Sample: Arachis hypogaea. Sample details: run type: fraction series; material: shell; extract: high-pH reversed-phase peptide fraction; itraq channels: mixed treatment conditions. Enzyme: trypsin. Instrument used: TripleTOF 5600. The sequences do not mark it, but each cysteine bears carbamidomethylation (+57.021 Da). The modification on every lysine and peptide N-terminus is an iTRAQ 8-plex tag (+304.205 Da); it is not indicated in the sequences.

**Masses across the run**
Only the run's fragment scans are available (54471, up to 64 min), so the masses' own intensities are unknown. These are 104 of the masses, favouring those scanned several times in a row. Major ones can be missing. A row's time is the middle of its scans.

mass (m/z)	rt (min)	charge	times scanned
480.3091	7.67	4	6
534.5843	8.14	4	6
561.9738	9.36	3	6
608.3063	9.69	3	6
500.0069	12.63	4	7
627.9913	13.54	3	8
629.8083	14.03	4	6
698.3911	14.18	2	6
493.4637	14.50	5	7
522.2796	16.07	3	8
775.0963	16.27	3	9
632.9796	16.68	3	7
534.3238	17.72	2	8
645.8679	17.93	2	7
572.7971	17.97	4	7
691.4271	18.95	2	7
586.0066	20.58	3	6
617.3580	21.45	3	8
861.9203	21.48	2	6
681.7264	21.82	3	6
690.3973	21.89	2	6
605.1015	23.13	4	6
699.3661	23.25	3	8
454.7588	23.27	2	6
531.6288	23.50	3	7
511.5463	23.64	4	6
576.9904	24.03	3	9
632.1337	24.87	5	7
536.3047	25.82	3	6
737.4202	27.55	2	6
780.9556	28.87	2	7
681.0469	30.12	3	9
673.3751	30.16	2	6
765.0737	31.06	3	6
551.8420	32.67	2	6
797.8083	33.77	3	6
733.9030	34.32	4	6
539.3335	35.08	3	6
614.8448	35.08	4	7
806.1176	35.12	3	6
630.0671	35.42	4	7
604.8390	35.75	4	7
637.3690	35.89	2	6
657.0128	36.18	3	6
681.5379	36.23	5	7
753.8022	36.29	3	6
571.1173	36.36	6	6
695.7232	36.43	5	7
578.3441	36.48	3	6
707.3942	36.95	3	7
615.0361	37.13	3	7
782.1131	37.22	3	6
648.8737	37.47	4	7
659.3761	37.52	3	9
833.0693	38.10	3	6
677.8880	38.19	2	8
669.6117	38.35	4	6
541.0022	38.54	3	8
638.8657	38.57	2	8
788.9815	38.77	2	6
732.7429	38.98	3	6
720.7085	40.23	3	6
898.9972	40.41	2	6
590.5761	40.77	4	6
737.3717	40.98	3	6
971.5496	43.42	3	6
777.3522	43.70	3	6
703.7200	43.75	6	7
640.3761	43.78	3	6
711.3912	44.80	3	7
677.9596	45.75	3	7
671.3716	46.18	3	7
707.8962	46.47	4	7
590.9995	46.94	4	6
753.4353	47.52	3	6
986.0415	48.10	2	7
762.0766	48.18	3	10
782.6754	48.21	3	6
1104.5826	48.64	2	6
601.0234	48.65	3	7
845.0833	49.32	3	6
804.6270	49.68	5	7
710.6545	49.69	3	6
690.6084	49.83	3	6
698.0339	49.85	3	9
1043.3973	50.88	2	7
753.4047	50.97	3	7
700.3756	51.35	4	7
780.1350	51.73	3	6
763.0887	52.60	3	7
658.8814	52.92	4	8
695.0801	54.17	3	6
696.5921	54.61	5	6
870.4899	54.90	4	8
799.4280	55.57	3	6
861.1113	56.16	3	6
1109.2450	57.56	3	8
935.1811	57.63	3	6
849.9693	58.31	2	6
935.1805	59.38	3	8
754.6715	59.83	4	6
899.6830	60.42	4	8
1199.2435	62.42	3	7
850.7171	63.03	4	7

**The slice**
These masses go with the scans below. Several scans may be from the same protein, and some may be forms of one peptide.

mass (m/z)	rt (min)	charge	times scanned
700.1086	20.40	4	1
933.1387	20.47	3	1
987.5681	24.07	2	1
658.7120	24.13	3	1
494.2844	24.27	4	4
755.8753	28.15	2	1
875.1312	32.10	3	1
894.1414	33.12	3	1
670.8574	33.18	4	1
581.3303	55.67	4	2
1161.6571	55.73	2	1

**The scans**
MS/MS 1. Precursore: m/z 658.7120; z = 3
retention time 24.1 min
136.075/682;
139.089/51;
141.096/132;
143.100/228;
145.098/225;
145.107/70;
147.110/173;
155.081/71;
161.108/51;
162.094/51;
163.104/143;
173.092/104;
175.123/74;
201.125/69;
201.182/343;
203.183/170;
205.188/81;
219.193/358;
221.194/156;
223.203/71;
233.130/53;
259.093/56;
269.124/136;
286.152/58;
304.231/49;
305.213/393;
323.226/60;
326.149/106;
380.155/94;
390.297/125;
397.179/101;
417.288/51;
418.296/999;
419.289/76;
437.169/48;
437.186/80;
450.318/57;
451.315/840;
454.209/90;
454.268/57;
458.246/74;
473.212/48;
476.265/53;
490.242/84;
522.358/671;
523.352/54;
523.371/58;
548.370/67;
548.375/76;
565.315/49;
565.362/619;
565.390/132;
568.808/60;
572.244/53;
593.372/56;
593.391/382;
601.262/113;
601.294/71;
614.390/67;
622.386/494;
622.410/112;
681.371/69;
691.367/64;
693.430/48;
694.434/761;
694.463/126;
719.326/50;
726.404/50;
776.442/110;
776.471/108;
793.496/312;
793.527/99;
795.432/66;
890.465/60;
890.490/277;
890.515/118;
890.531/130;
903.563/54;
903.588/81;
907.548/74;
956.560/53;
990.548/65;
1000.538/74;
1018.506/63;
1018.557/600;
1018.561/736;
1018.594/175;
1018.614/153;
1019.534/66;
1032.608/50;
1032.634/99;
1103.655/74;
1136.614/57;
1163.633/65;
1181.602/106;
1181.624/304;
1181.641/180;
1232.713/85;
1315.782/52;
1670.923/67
Call: IFGPGNQYVTAAK
Confidence: high
Competing matches: nothing close
Protein: Histidinol dehydrogenase, chloroplastic (Ahy_A03g010450, A0A445DMC3)
Ion assignments:
imm Y: 136.075
internal-TA-CO: 145.098
internal-GP: 155.081
internal-TA: 173.092
internal-VT: 201.125
internal-PGN: 269.124
tag ion: 305.213
a1: 390.297
internal-PGNQ: 397.179
b1: 418.296
y1: 451.315
y2: 522.358
b2: 565.362
y3: 593.391
b3: 622.386
y4: 694.434
b5: 776.471
y5: 793.496
b6: 890.515
y6: 956.560
b7-H2O: 1000.538
b7: 1018.561
b8-H2O: 1163.633
b8: 1181.624
y8-NH3: 1181.641

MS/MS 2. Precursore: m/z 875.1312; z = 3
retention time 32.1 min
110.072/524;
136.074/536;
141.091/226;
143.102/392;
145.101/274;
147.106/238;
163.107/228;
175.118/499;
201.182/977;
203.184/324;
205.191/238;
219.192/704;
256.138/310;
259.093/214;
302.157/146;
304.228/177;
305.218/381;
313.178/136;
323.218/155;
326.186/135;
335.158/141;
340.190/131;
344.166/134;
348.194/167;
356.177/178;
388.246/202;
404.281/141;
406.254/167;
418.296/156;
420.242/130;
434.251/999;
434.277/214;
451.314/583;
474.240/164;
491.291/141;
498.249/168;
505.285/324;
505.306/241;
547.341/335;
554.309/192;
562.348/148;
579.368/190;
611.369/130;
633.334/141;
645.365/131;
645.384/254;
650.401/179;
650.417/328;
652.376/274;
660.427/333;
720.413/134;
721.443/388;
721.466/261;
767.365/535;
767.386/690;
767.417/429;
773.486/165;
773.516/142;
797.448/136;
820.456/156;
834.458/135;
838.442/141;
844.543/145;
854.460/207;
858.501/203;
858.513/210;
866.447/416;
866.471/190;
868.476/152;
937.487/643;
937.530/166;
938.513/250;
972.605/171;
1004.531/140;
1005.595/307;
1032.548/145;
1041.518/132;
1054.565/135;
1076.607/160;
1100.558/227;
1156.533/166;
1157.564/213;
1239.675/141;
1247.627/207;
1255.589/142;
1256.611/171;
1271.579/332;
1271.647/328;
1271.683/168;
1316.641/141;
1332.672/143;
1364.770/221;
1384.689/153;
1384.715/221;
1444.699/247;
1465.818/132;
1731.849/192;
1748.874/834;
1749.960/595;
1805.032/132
Call: EAFDVAYGNIYAFHAAQK
Confidence: high
Competing matches: nothing close
Protein: a variant or close relative of Histidinol dehydrogenase, chloroplastic (Ahy_A03g010450, A0A445DMC3)
Ion assignments:
imm H: 110.072
imm Y: 136.074
a1: 406.254
b1: 434.251
y1: 451.314
b2: 505.285
y2-NH3: 562.348
y2: 579.368
y3: 650.417
y4: 721.443
b4: 767.386
y5: 858.513
b5: 866.447
b6: 937.487
y6: 1005.595
y7: 1076.607
b7: 1100.558
b8: 1157.564
y8: 1239.675
b10: 1384.715
b13-NH3: 1748.874

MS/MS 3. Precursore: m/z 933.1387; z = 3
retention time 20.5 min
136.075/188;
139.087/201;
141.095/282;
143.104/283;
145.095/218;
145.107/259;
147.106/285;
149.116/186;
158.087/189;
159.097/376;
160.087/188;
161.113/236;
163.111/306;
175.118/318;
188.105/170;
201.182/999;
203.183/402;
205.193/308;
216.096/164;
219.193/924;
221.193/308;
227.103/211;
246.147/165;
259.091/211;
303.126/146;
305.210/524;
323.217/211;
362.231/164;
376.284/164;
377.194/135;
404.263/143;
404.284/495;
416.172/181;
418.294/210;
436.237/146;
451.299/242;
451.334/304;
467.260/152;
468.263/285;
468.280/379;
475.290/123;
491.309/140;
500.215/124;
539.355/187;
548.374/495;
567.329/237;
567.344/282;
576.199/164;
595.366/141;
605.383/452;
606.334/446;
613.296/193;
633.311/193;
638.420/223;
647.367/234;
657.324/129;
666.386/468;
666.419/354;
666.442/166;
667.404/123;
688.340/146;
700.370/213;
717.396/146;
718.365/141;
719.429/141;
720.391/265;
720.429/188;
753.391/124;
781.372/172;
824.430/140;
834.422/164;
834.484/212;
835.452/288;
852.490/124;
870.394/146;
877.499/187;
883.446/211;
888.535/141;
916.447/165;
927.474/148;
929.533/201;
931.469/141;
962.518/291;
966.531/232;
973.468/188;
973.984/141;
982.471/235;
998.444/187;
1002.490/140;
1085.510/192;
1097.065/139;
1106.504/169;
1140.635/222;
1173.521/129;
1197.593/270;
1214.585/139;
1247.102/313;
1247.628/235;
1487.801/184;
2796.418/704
Call: VSDIDQPSRADEVDNWASGK
Confidence: fairly high
Competing matches: nothing close
Protein: Uncharacterized protein (Ahy_A03g010635, A0A445DN07)
Ion assignments:
a1: 376.284
b1: 404.284
b2: 491.309
y3: 595.366
b3: 606.334
y4: 666.419
b4: 719.429
y5-H2O: 834.484
y5-NH3: 835.452
y5: 852.490
b14(2+): 916.447
prec-NH3(3+): 927.474
b6: 962.518
y6: 966.531
b15(2+): 973.468
y15-NH3(2+): 973.984
y19(2+): 1197.593

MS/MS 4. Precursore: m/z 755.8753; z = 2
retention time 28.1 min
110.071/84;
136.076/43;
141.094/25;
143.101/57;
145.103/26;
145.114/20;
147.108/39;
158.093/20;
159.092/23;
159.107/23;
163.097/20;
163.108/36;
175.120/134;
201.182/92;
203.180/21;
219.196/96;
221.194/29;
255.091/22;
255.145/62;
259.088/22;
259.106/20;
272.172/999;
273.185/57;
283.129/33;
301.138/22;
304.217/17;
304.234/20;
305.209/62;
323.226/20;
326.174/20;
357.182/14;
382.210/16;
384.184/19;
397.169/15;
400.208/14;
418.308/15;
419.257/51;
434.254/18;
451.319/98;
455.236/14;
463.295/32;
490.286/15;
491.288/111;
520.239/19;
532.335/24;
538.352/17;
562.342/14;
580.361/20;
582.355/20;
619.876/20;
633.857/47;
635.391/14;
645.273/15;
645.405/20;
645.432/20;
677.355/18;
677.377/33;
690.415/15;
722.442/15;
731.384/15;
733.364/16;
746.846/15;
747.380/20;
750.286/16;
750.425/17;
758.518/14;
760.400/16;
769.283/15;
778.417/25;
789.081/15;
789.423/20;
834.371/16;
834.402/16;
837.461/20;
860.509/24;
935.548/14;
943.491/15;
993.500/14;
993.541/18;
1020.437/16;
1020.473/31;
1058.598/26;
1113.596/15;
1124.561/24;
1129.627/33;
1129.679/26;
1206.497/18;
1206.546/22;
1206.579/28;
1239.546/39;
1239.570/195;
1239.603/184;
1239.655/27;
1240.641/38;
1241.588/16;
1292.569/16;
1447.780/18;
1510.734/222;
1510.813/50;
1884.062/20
Call: WWTSGAMDPR
Confidence: high
Competing matches: nothing close
Protein: Acyl-CoA dehydrogenase IBR3 (Ahy_Scaffold6g108257, A0A444WQ05)
Ion assignments:
y1-NH3: 158.093
imm W: 159.092
y1: 175.120
y2-NH3: 255.145
y2: 272.172
a1: 463.295
b1: 491.288
b2: 677.377
a3: 750.425
b3-H2O: 760.400
b3: 778.417
y8: 834.371
b6: 993.500
y9: 1020.473
b7: 1124.561
b8: 1239.570
prec: 1510.734

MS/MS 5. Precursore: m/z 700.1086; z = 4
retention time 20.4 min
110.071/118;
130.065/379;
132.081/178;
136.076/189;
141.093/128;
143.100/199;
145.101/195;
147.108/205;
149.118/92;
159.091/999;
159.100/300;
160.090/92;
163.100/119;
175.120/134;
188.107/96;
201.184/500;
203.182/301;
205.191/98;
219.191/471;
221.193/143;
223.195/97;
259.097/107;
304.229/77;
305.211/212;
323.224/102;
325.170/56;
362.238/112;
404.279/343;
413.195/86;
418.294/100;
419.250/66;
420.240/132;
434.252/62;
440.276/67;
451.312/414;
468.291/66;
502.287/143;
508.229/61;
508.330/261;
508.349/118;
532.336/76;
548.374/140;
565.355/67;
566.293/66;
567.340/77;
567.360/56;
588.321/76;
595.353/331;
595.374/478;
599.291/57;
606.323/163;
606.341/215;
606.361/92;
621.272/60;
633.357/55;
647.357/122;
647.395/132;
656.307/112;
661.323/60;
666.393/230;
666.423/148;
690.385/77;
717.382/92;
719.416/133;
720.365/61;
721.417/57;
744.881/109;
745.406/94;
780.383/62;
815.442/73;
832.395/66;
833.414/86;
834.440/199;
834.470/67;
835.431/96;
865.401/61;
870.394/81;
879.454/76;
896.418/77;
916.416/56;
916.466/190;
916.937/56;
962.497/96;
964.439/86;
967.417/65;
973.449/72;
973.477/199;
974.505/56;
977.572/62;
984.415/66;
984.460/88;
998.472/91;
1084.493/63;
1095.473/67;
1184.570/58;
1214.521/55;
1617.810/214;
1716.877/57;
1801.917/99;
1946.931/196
Same neutral mass as scan 3, at another charge and at about the same time. Recurring here: that scan's b1, b3, b4, b6, b14(2+), b15(2+) and y3.
Call: VSDIDQPSRADEVDNWASGK
Confidence: high
Competing matches: nothing close
Protein: Uncharacterized protein (Ahy_A03g010635, A0A445DN07)
Ion assignments:
imm W: 159.091
tag ion: 305.211
b1: 404.279
y1: 451.312
y2: 508.349
b3-H2O: 588.321
y3: 595.374
y19(4+): 599.291
b3: 606.341
b4: 719.416
b11(2+): 744.881
b5: 834.440
y5-H2O: 834.470
b14(2+): 916.466
b6: 962.497
b15(2+): 973.477
b12: 1617.810
b13: 1716.877
y15-NH3: 1946.931

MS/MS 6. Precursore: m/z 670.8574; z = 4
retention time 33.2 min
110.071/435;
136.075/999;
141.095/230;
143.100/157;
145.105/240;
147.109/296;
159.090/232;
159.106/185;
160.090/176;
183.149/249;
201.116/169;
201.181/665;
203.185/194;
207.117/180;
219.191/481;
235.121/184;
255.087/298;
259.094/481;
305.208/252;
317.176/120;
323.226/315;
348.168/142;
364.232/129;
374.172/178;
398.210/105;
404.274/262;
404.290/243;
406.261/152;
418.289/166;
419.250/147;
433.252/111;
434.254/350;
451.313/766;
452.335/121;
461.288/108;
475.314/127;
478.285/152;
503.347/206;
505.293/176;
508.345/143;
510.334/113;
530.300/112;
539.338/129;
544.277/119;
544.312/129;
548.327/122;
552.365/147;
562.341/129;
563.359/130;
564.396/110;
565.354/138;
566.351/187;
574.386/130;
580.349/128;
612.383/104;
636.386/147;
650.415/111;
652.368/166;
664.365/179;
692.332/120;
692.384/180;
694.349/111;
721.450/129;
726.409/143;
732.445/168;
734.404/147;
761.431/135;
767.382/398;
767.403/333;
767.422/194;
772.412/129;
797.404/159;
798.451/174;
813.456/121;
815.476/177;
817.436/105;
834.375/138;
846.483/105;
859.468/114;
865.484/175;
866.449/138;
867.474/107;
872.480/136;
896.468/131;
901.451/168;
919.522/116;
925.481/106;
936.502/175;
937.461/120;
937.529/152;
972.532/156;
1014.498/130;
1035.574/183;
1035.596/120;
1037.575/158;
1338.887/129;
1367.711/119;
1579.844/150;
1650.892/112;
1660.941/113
Call: EAFDVAYNNIYAFHAAQK
Confidence: fairly high
Competing matches: nothing close
Protein: Histidinol dehydrogenase, chloroplastic (Ahy_A03g010450, A0A445DMC3)
Ion assignments:
imm H: 110.071
imm Y: 136.075
a1: 406.261
b1: 434.254
y1: 451.313
b2: 505.293
y7-NH3(2+): 530.300
y2-NH3: 562.341
y3: 650.415
b3: 652.368
y4: 721.450
b4: 767.382
b5: 866.449

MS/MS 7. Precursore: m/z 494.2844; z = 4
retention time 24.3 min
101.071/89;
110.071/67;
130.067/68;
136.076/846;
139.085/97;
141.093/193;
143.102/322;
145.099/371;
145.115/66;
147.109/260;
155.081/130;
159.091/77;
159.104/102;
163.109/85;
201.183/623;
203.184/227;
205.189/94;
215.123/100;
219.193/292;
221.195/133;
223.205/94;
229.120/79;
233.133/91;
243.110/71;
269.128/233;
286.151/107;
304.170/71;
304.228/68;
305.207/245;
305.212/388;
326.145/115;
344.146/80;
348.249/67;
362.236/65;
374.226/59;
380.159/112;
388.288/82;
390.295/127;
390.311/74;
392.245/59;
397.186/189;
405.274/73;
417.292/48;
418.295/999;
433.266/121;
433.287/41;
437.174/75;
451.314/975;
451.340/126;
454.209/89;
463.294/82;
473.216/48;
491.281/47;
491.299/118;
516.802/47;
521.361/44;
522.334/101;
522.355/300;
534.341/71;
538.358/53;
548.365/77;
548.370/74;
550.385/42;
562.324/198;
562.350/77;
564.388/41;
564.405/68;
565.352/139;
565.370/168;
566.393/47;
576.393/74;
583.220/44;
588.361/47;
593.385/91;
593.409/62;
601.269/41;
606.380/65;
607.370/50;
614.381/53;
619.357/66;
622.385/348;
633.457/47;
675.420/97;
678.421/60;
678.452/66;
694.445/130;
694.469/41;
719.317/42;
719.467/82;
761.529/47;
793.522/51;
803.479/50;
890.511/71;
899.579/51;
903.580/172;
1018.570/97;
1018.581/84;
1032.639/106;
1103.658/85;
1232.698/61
Same neutral mass as scan 1, in a different charge state and at about the same time. Shared peaks include scan 1's b2, b3, b6, b7, y1, y2, y3 and y4.
Call: IFGPGNQYVTAAK
Confidence: high
Competing matches: nothing close
Protein: Histidinol dehydrogenase, chloroplastic (Ahy_A03g010450, A0A445DMC3)
Ion assignments:
imm Q: 101.071
imm Y: 136.076
tag ion: 305.212
internal-GPGN: 326.145
a1: 390.295
internal-PGNQ: 397.186
b1: 418.295
y1: 451.314
y2: 522.355
b2: 565.370
y3: 593.385
y9-H2O(2+): 619.357
b3: 622.385
y4: 694.445
y5: 793.522
b6: 890.511
b7: 1018.570

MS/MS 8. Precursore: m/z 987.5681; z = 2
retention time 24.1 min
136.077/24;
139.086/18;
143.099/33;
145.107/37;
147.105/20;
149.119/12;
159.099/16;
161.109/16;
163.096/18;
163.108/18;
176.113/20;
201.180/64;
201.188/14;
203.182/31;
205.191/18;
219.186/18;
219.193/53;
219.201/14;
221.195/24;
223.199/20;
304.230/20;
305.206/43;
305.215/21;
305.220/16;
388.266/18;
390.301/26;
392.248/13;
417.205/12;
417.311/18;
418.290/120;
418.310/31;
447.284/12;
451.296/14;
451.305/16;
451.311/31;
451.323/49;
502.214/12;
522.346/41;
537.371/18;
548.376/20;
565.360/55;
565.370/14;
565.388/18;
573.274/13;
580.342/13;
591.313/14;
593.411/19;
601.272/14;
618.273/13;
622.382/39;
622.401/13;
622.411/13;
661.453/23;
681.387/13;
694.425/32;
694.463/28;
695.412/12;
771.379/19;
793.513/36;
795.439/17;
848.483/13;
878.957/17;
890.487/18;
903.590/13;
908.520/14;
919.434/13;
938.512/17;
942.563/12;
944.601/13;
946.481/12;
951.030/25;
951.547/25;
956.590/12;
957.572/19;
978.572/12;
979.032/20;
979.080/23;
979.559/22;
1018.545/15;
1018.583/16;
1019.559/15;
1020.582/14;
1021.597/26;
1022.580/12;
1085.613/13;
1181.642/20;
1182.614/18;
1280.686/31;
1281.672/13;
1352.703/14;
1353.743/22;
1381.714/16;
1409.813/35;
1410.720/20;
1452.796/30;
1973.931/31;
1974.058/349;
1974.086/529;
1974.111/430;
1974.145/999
The same neutral mass as scan 1, at another charge and at about the same time. The peaks in common include scan 1's b1, b2, b3, b7, b8, y1, y2 and y5.
Call: IFGPGNQYVTAAK
Confidence: fairly high
Competing matches: nothing close
Protein: Histidinol dehydrogenase, chloroplastic (Ahy_A03g010450, A0A445DMC3)
Ion assignments:
imm Y: 136.077
tag ion: 305.215
a1: 390.301
b1: 418.290
y1: 451.323
y2: 522.346
a2: 537.371
b2: 565.370
b3: 622.382
y5: 793.513
b6: 890.487
y6: 956.590
prec-H2O(2+): 978.572
prec-H2O(2+) 13C: 979.080
b7: 1018.545
b8: 1181.642
b9: 1280.686
b11: 1452.796

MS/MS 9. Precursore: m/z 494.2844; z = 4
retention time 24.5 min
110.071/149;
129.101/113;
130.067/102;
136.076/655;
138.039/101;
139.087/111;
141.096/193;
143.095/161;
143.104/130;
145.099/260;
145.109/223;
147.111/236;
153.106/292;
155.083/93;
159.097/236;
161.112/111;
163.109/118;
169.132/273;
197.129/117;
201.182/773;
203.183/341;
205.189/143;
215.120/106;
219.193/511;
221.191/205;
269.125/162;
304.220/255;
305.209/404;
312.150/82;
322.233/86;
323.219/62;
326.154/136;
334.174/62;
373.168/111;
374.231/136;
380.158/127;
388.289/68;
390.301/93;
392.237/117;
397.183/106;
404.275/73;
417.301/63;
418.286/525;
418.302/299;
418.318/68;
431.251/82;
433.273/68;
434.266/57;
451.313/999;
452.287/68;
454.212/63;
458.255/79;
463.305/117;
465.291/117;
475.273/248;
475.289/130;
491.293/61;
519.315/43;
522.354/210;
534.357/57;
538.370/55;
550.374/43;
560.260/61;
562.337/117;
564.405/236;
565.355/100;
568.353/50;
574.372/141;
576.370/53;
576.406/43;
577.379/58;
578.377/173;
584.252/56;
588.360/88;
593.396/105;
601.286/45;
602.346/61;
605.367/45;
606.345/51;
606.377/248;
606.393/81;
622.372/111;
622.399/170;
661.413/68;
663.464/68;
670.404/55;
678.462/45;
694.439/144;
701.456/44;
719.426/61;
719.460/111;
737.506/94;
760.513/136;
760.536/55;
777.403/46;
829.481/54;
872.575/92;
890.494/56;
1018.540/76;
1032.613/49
The same precursor as scan 7 and at about the same time. Shared peaks include scan 7's b1, b3, b6, y1, y2, y3 and y4.
Call: IFGPGNQYVTAAK
Confidence: high
Competing matches: nothing close
Protein: Histidinol dehydrogenase, chloroplastic (Ahy_A03g010450, A0A445DMC3)
Ion assignments:
imm Y: 136.076
internal-PGN: 269.125
a1: 390.301
internal-PGNQ: 397.183
b1: 418.302
y1: 451.313
y2: 522.354
b2: 565.355
y3-NH3: 576.370
y3: 593.396
b3: 622.399
y4: 694.439
b4: 719.426
b6: 890.494

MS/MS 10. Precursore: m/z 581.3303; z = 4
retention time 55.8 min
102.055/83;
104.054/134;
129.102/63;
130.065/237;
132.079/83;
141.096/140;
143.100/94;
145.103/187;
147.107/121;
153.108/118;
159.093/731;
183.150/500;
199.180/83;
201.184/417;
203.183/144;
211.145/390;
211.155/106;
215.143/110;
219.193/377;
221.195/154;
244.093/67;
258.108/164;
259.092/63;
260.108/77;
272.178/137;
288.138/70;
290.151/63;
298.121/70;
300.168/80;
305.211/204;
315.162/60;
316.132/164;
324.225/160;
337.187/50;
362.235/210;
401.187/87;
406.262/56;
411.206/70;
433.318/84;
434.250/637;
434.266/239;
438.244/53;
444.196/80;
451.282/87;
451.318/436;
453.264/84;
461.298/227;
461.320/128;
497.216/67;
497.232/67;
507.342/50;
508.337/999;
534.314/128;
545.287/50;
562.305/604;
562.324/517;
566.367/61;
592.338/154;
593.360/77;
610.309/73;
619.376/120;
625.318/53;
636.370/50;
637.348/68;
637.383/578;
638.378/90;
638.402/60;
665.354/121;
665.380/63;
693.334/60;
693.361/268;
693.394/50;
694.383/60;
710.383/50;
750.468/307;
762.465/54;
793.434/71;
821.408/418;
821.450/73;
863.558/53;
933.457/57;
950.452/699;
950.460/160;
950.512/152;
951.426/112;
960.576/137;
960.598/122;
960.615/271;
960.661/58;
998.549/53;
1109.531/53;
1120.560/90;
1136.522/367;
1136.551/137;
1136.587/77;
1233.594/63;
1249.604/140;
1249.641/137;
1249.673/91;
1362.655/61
Call: EQMQEWLIPLLEGK
Confidence: high
Competing matches: nothing close
Protein: Acyl-CoA dehydrogenase IBR3 (Ahy_Scaffold6g108257, A0A444WQ05)
Ion assignments:
imm E: 102.055
imm M: 104.054
imm W: 159.093
internal-IP-CO: 183.150
internal-IP: 211.145
internal-QE: 258.108
internal-WL: 300.168
tag ion: 305.211
internal-LIP: 324.225
a1: 406.262
b1: 434.250
y1: 451.318
y2: 508.337
a2: 534.314
b2-NH3: 545.287
b2: 562.305
y3-H2O: 619.376
y3: 637.383
a3: 665.354
b3: 693.361
y4: 750.468
b4: 821.408
y5: 863.558
b5: 950.452
y6: 960.598
b6: 1136.522
b7: 1249.604

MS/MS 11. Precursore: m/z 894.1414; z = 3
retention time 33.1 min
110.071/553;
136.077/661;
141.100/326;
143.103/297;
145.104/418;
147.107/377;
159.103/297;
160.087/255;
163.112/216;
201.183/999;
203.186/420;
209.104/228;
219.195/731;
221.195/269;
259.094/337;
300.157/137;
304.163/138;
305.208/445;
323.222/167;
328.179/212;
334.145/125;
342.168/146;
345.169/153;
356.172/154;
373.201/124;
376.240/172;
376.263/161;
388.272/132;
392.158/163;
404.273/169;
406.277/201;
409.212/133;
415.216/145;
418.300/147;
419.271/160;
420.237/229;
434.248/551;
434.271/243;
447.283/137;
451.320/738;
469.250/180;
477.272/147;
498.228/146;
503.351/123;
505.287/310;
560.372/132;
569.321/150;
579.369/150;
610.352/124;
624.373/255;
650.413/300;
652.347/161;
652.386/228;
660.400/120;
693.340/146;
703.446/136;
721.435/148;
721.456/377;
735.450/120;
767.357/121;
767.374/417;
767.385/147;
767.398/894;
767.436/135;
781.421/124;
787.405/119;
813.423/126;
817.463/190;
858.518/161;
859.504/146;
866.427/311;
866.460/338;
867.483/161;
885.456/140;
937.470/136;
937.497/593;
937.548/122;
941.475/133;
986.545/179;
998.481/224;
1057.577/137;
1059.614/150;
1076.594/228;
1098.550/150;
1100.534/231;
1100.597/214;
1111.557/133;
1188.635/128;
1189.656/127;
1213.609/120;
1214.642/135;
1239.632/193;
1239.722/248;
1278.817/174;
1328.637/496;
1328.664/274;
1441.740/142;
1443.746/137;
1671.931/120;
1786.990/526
The same neutral mass as scan 6, in a different charge state and at about the same time. The peaks in common include scan 6's b1, b2, b4, b5, y1, y3 and y4.
Call: EAFDVAYNNIYAFHAAQK
Confidence: high
Competing matches: nothing close
Protein: Histidinol dehydrogenase, chloroplastic (Ahy_A03g010450, A0A445DMC3)
Ion assignments:
imm H: 110.071
imm Y: 136.077
internal-AFH: 356.172
internal-YNN: 392.158
b1: 434.248
y1: 451.320
b2: 505.287
y2: 579.369
a3: 624.373
y3: 650.413
y4-H2O: 703.446
y4: 721.456
b4: 767.385
y5: 858.518
b5: 866.460
b6: 937.497
b9: 1328.637
b10: 1441.740

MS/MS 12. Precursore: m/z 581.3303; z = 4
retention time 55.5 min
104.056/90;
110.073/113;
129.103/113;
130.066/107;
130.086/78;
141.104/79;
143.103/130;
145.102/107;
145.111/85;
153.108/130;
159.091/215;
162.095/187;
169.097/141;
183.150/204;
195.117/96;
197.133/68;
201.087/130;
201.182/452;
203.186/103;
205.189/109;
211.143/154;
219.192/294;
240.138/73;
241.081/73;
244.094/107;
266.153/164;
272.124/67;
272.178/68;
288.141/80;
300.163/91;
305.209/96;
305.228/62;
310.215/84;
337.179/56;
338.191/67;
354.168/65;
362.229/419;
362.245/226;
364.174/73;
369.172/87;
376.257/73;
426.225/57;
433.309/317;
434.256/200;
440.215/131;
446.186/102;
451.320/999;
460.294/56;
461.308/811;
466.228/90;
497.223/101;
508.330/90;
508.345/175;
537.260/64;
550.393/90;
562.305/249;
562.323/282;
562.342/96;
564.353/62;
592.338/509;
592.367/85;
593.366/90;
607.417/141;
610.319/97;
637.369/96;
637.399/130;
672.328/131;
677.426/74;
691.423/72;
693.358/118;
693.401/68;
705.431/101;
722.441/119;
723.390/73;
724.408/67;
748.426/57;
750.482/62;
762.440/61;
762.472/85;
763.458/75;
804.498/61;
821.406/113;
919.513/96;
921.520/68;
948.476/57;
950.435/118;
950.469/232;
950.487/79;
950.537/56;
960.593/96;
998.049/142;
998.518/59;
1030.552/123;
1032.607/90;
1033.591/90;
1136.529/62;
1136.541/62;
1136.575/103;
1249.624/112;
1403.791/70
The same precursor as scan 10 and at about the same time. Recurring here: scan 10's b3, b4, b5, b6, b7, y1, y2 and y6.
Call: EQMQEWLIPLLEGK
Confidence: high
Competing matches: nothing close
Protein: Acyl-CoA dehydrogenase IBR3 (Ahy_Scaffold6g108257, A0A444WQ05)
Ion assignments:
imm W: 159.091
y1-H2O: 433.309
b1: 434.256
y1: 451.320
y2: 508.345
b2: 562.305
b3: 693.358
b4: 821.406
b5: 950.469
y6: 960.593
b6: 1136.529
b7: 1249.624

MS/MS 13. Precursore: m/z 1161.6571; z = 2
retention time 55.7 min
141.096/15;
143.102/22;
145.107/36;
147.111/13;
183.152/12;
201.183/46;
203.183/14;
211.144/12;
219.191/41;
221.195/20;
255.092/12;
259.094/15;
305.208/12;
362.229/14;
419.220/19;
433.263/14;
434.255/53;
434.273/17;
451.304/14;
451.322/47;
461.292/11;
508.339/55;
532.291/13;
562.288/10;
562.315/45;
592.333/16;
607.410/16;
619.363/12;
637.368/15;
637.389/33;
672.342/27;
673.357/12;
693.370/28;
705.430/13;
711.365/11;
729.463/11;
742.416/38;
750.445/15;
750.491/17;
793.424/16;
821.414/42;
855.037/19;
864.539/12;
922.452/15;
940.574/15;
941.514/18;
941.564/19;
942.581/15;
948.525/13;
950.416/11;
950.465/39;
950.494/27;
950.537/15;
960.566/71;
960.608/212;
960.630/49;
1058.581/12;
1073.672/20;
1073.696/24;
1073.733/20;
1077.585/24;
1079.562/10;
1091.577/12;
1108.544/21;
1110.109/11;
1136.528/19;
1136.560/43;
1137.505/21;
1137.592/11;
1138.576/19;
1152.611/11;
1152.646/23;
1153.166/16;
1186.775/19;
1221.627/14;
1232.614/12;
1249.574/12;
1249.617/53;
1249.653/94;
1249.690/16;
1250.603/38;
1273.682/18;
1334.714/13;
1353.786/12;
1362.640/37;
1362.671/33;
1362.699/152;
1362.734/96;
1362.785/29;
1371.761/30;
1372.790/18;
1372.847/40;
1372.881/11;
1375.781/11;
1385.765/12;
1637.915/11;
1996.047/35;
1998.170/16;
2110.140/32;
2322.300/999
Same neutral mass as scan 10, at another charge and at about the same time. Recurring here: that scan's b4, b5, b6, b7, y1, y2, y3 and y6.
Call: EQMQEWLIPLLEGK
Confidence: high
Competing matches: nothing close
Protein: Acyl-CoA dehydrogenase IBR3 (Ahy_Scaffold6g108257, A0A444WQ05)
Ion assignments:
b1: 434.255
y1: 451.322
y2: 508.339
b2: 562.315
y3-H2O: 619.363
y3: 637.389
a4: 793.424
b4: 821.414
y6-H2O: 942.581
b5: 950.465
y6: 960.608
y7: 1073.696
a6: 1108.544
b6: 1136.528
prec-H2O(2+): 1152.646
y8: 1186.775
a7: 1221.627
b7-NH3: 1232.614
b7: 1249.617
a8: 1334.714
b8: 1362.699
y9: 1372.847
prec: 2322.300

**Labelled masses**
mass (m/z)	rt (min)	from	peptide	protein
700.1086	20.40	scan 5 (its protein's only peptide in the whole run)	VSDIDQPSRADEVDNWASGK	Uncharacterized protein (A0A445DN07) (rests on one peptide)
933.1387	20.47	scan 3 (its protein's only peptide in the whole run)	VSDIDQPSRADEVDNWASGK	Uncharacterized protein (A0A445DN07) (rests on one peptide)
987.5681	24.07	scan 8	IFGPGNQYVTAAK	Histidinol dehydrogenase, chloroplastic (A0A445DMC3)
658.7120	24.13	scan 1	IFGPGNQYVTAAK	Histidinol dehydrogenase, chloroplastic (A0A445DMC3)
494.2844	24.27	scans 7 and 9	IFGPGNQYVTAAK	Histidinol dehydrogenase, chloroplastic (A0A445DMC3)
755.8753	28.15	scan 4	WWTSGAMDPR	Acyl-CoA dehydrogenase IBR3 (A0A444WQ05)
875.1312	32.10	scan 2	EAFDVAYGNIYAFHAAQK	a variant or close relative of Histidinol dehydrogenase, chloroplastic (A0A445DMC3)
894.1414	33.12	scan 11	EAFDVAYNNIYAFHAAQK	Histidinol dehydrogenase, chloroplastic (A0A445DMC3)
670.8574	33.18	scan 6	EAFDVAYNNIYAFHAAQK	Histidinol dehydrogenase, chloroplastic (A0A445DMC3)
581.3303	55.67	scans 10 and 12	EQMQEWLIPLLEGK	Acyl-CoA dehydrogenase IBR3 (A0A444WQ05)
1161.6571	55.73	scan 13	EQMQEWLIPLLEGK	Acyl-CoA dehydrogenase IBR3 (A0A444WQ05)

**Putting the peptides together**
- Scans 1, 2, 6, 7, 8, 9 and 11: 3 peptides of Histidinol dehydrogenase, chloroplastic (Ahy_A03g010450, A0A445DMC3) or of its close relatives.
- Scans 4, 10, 12 and 13: 2 peptides of Acyl-CoA dehydrogenase IBR3 (Ahy_Scaffold6g108257, A0A444WQ05). These scans cover residues 542-555 and 593-602 of its 828 residues.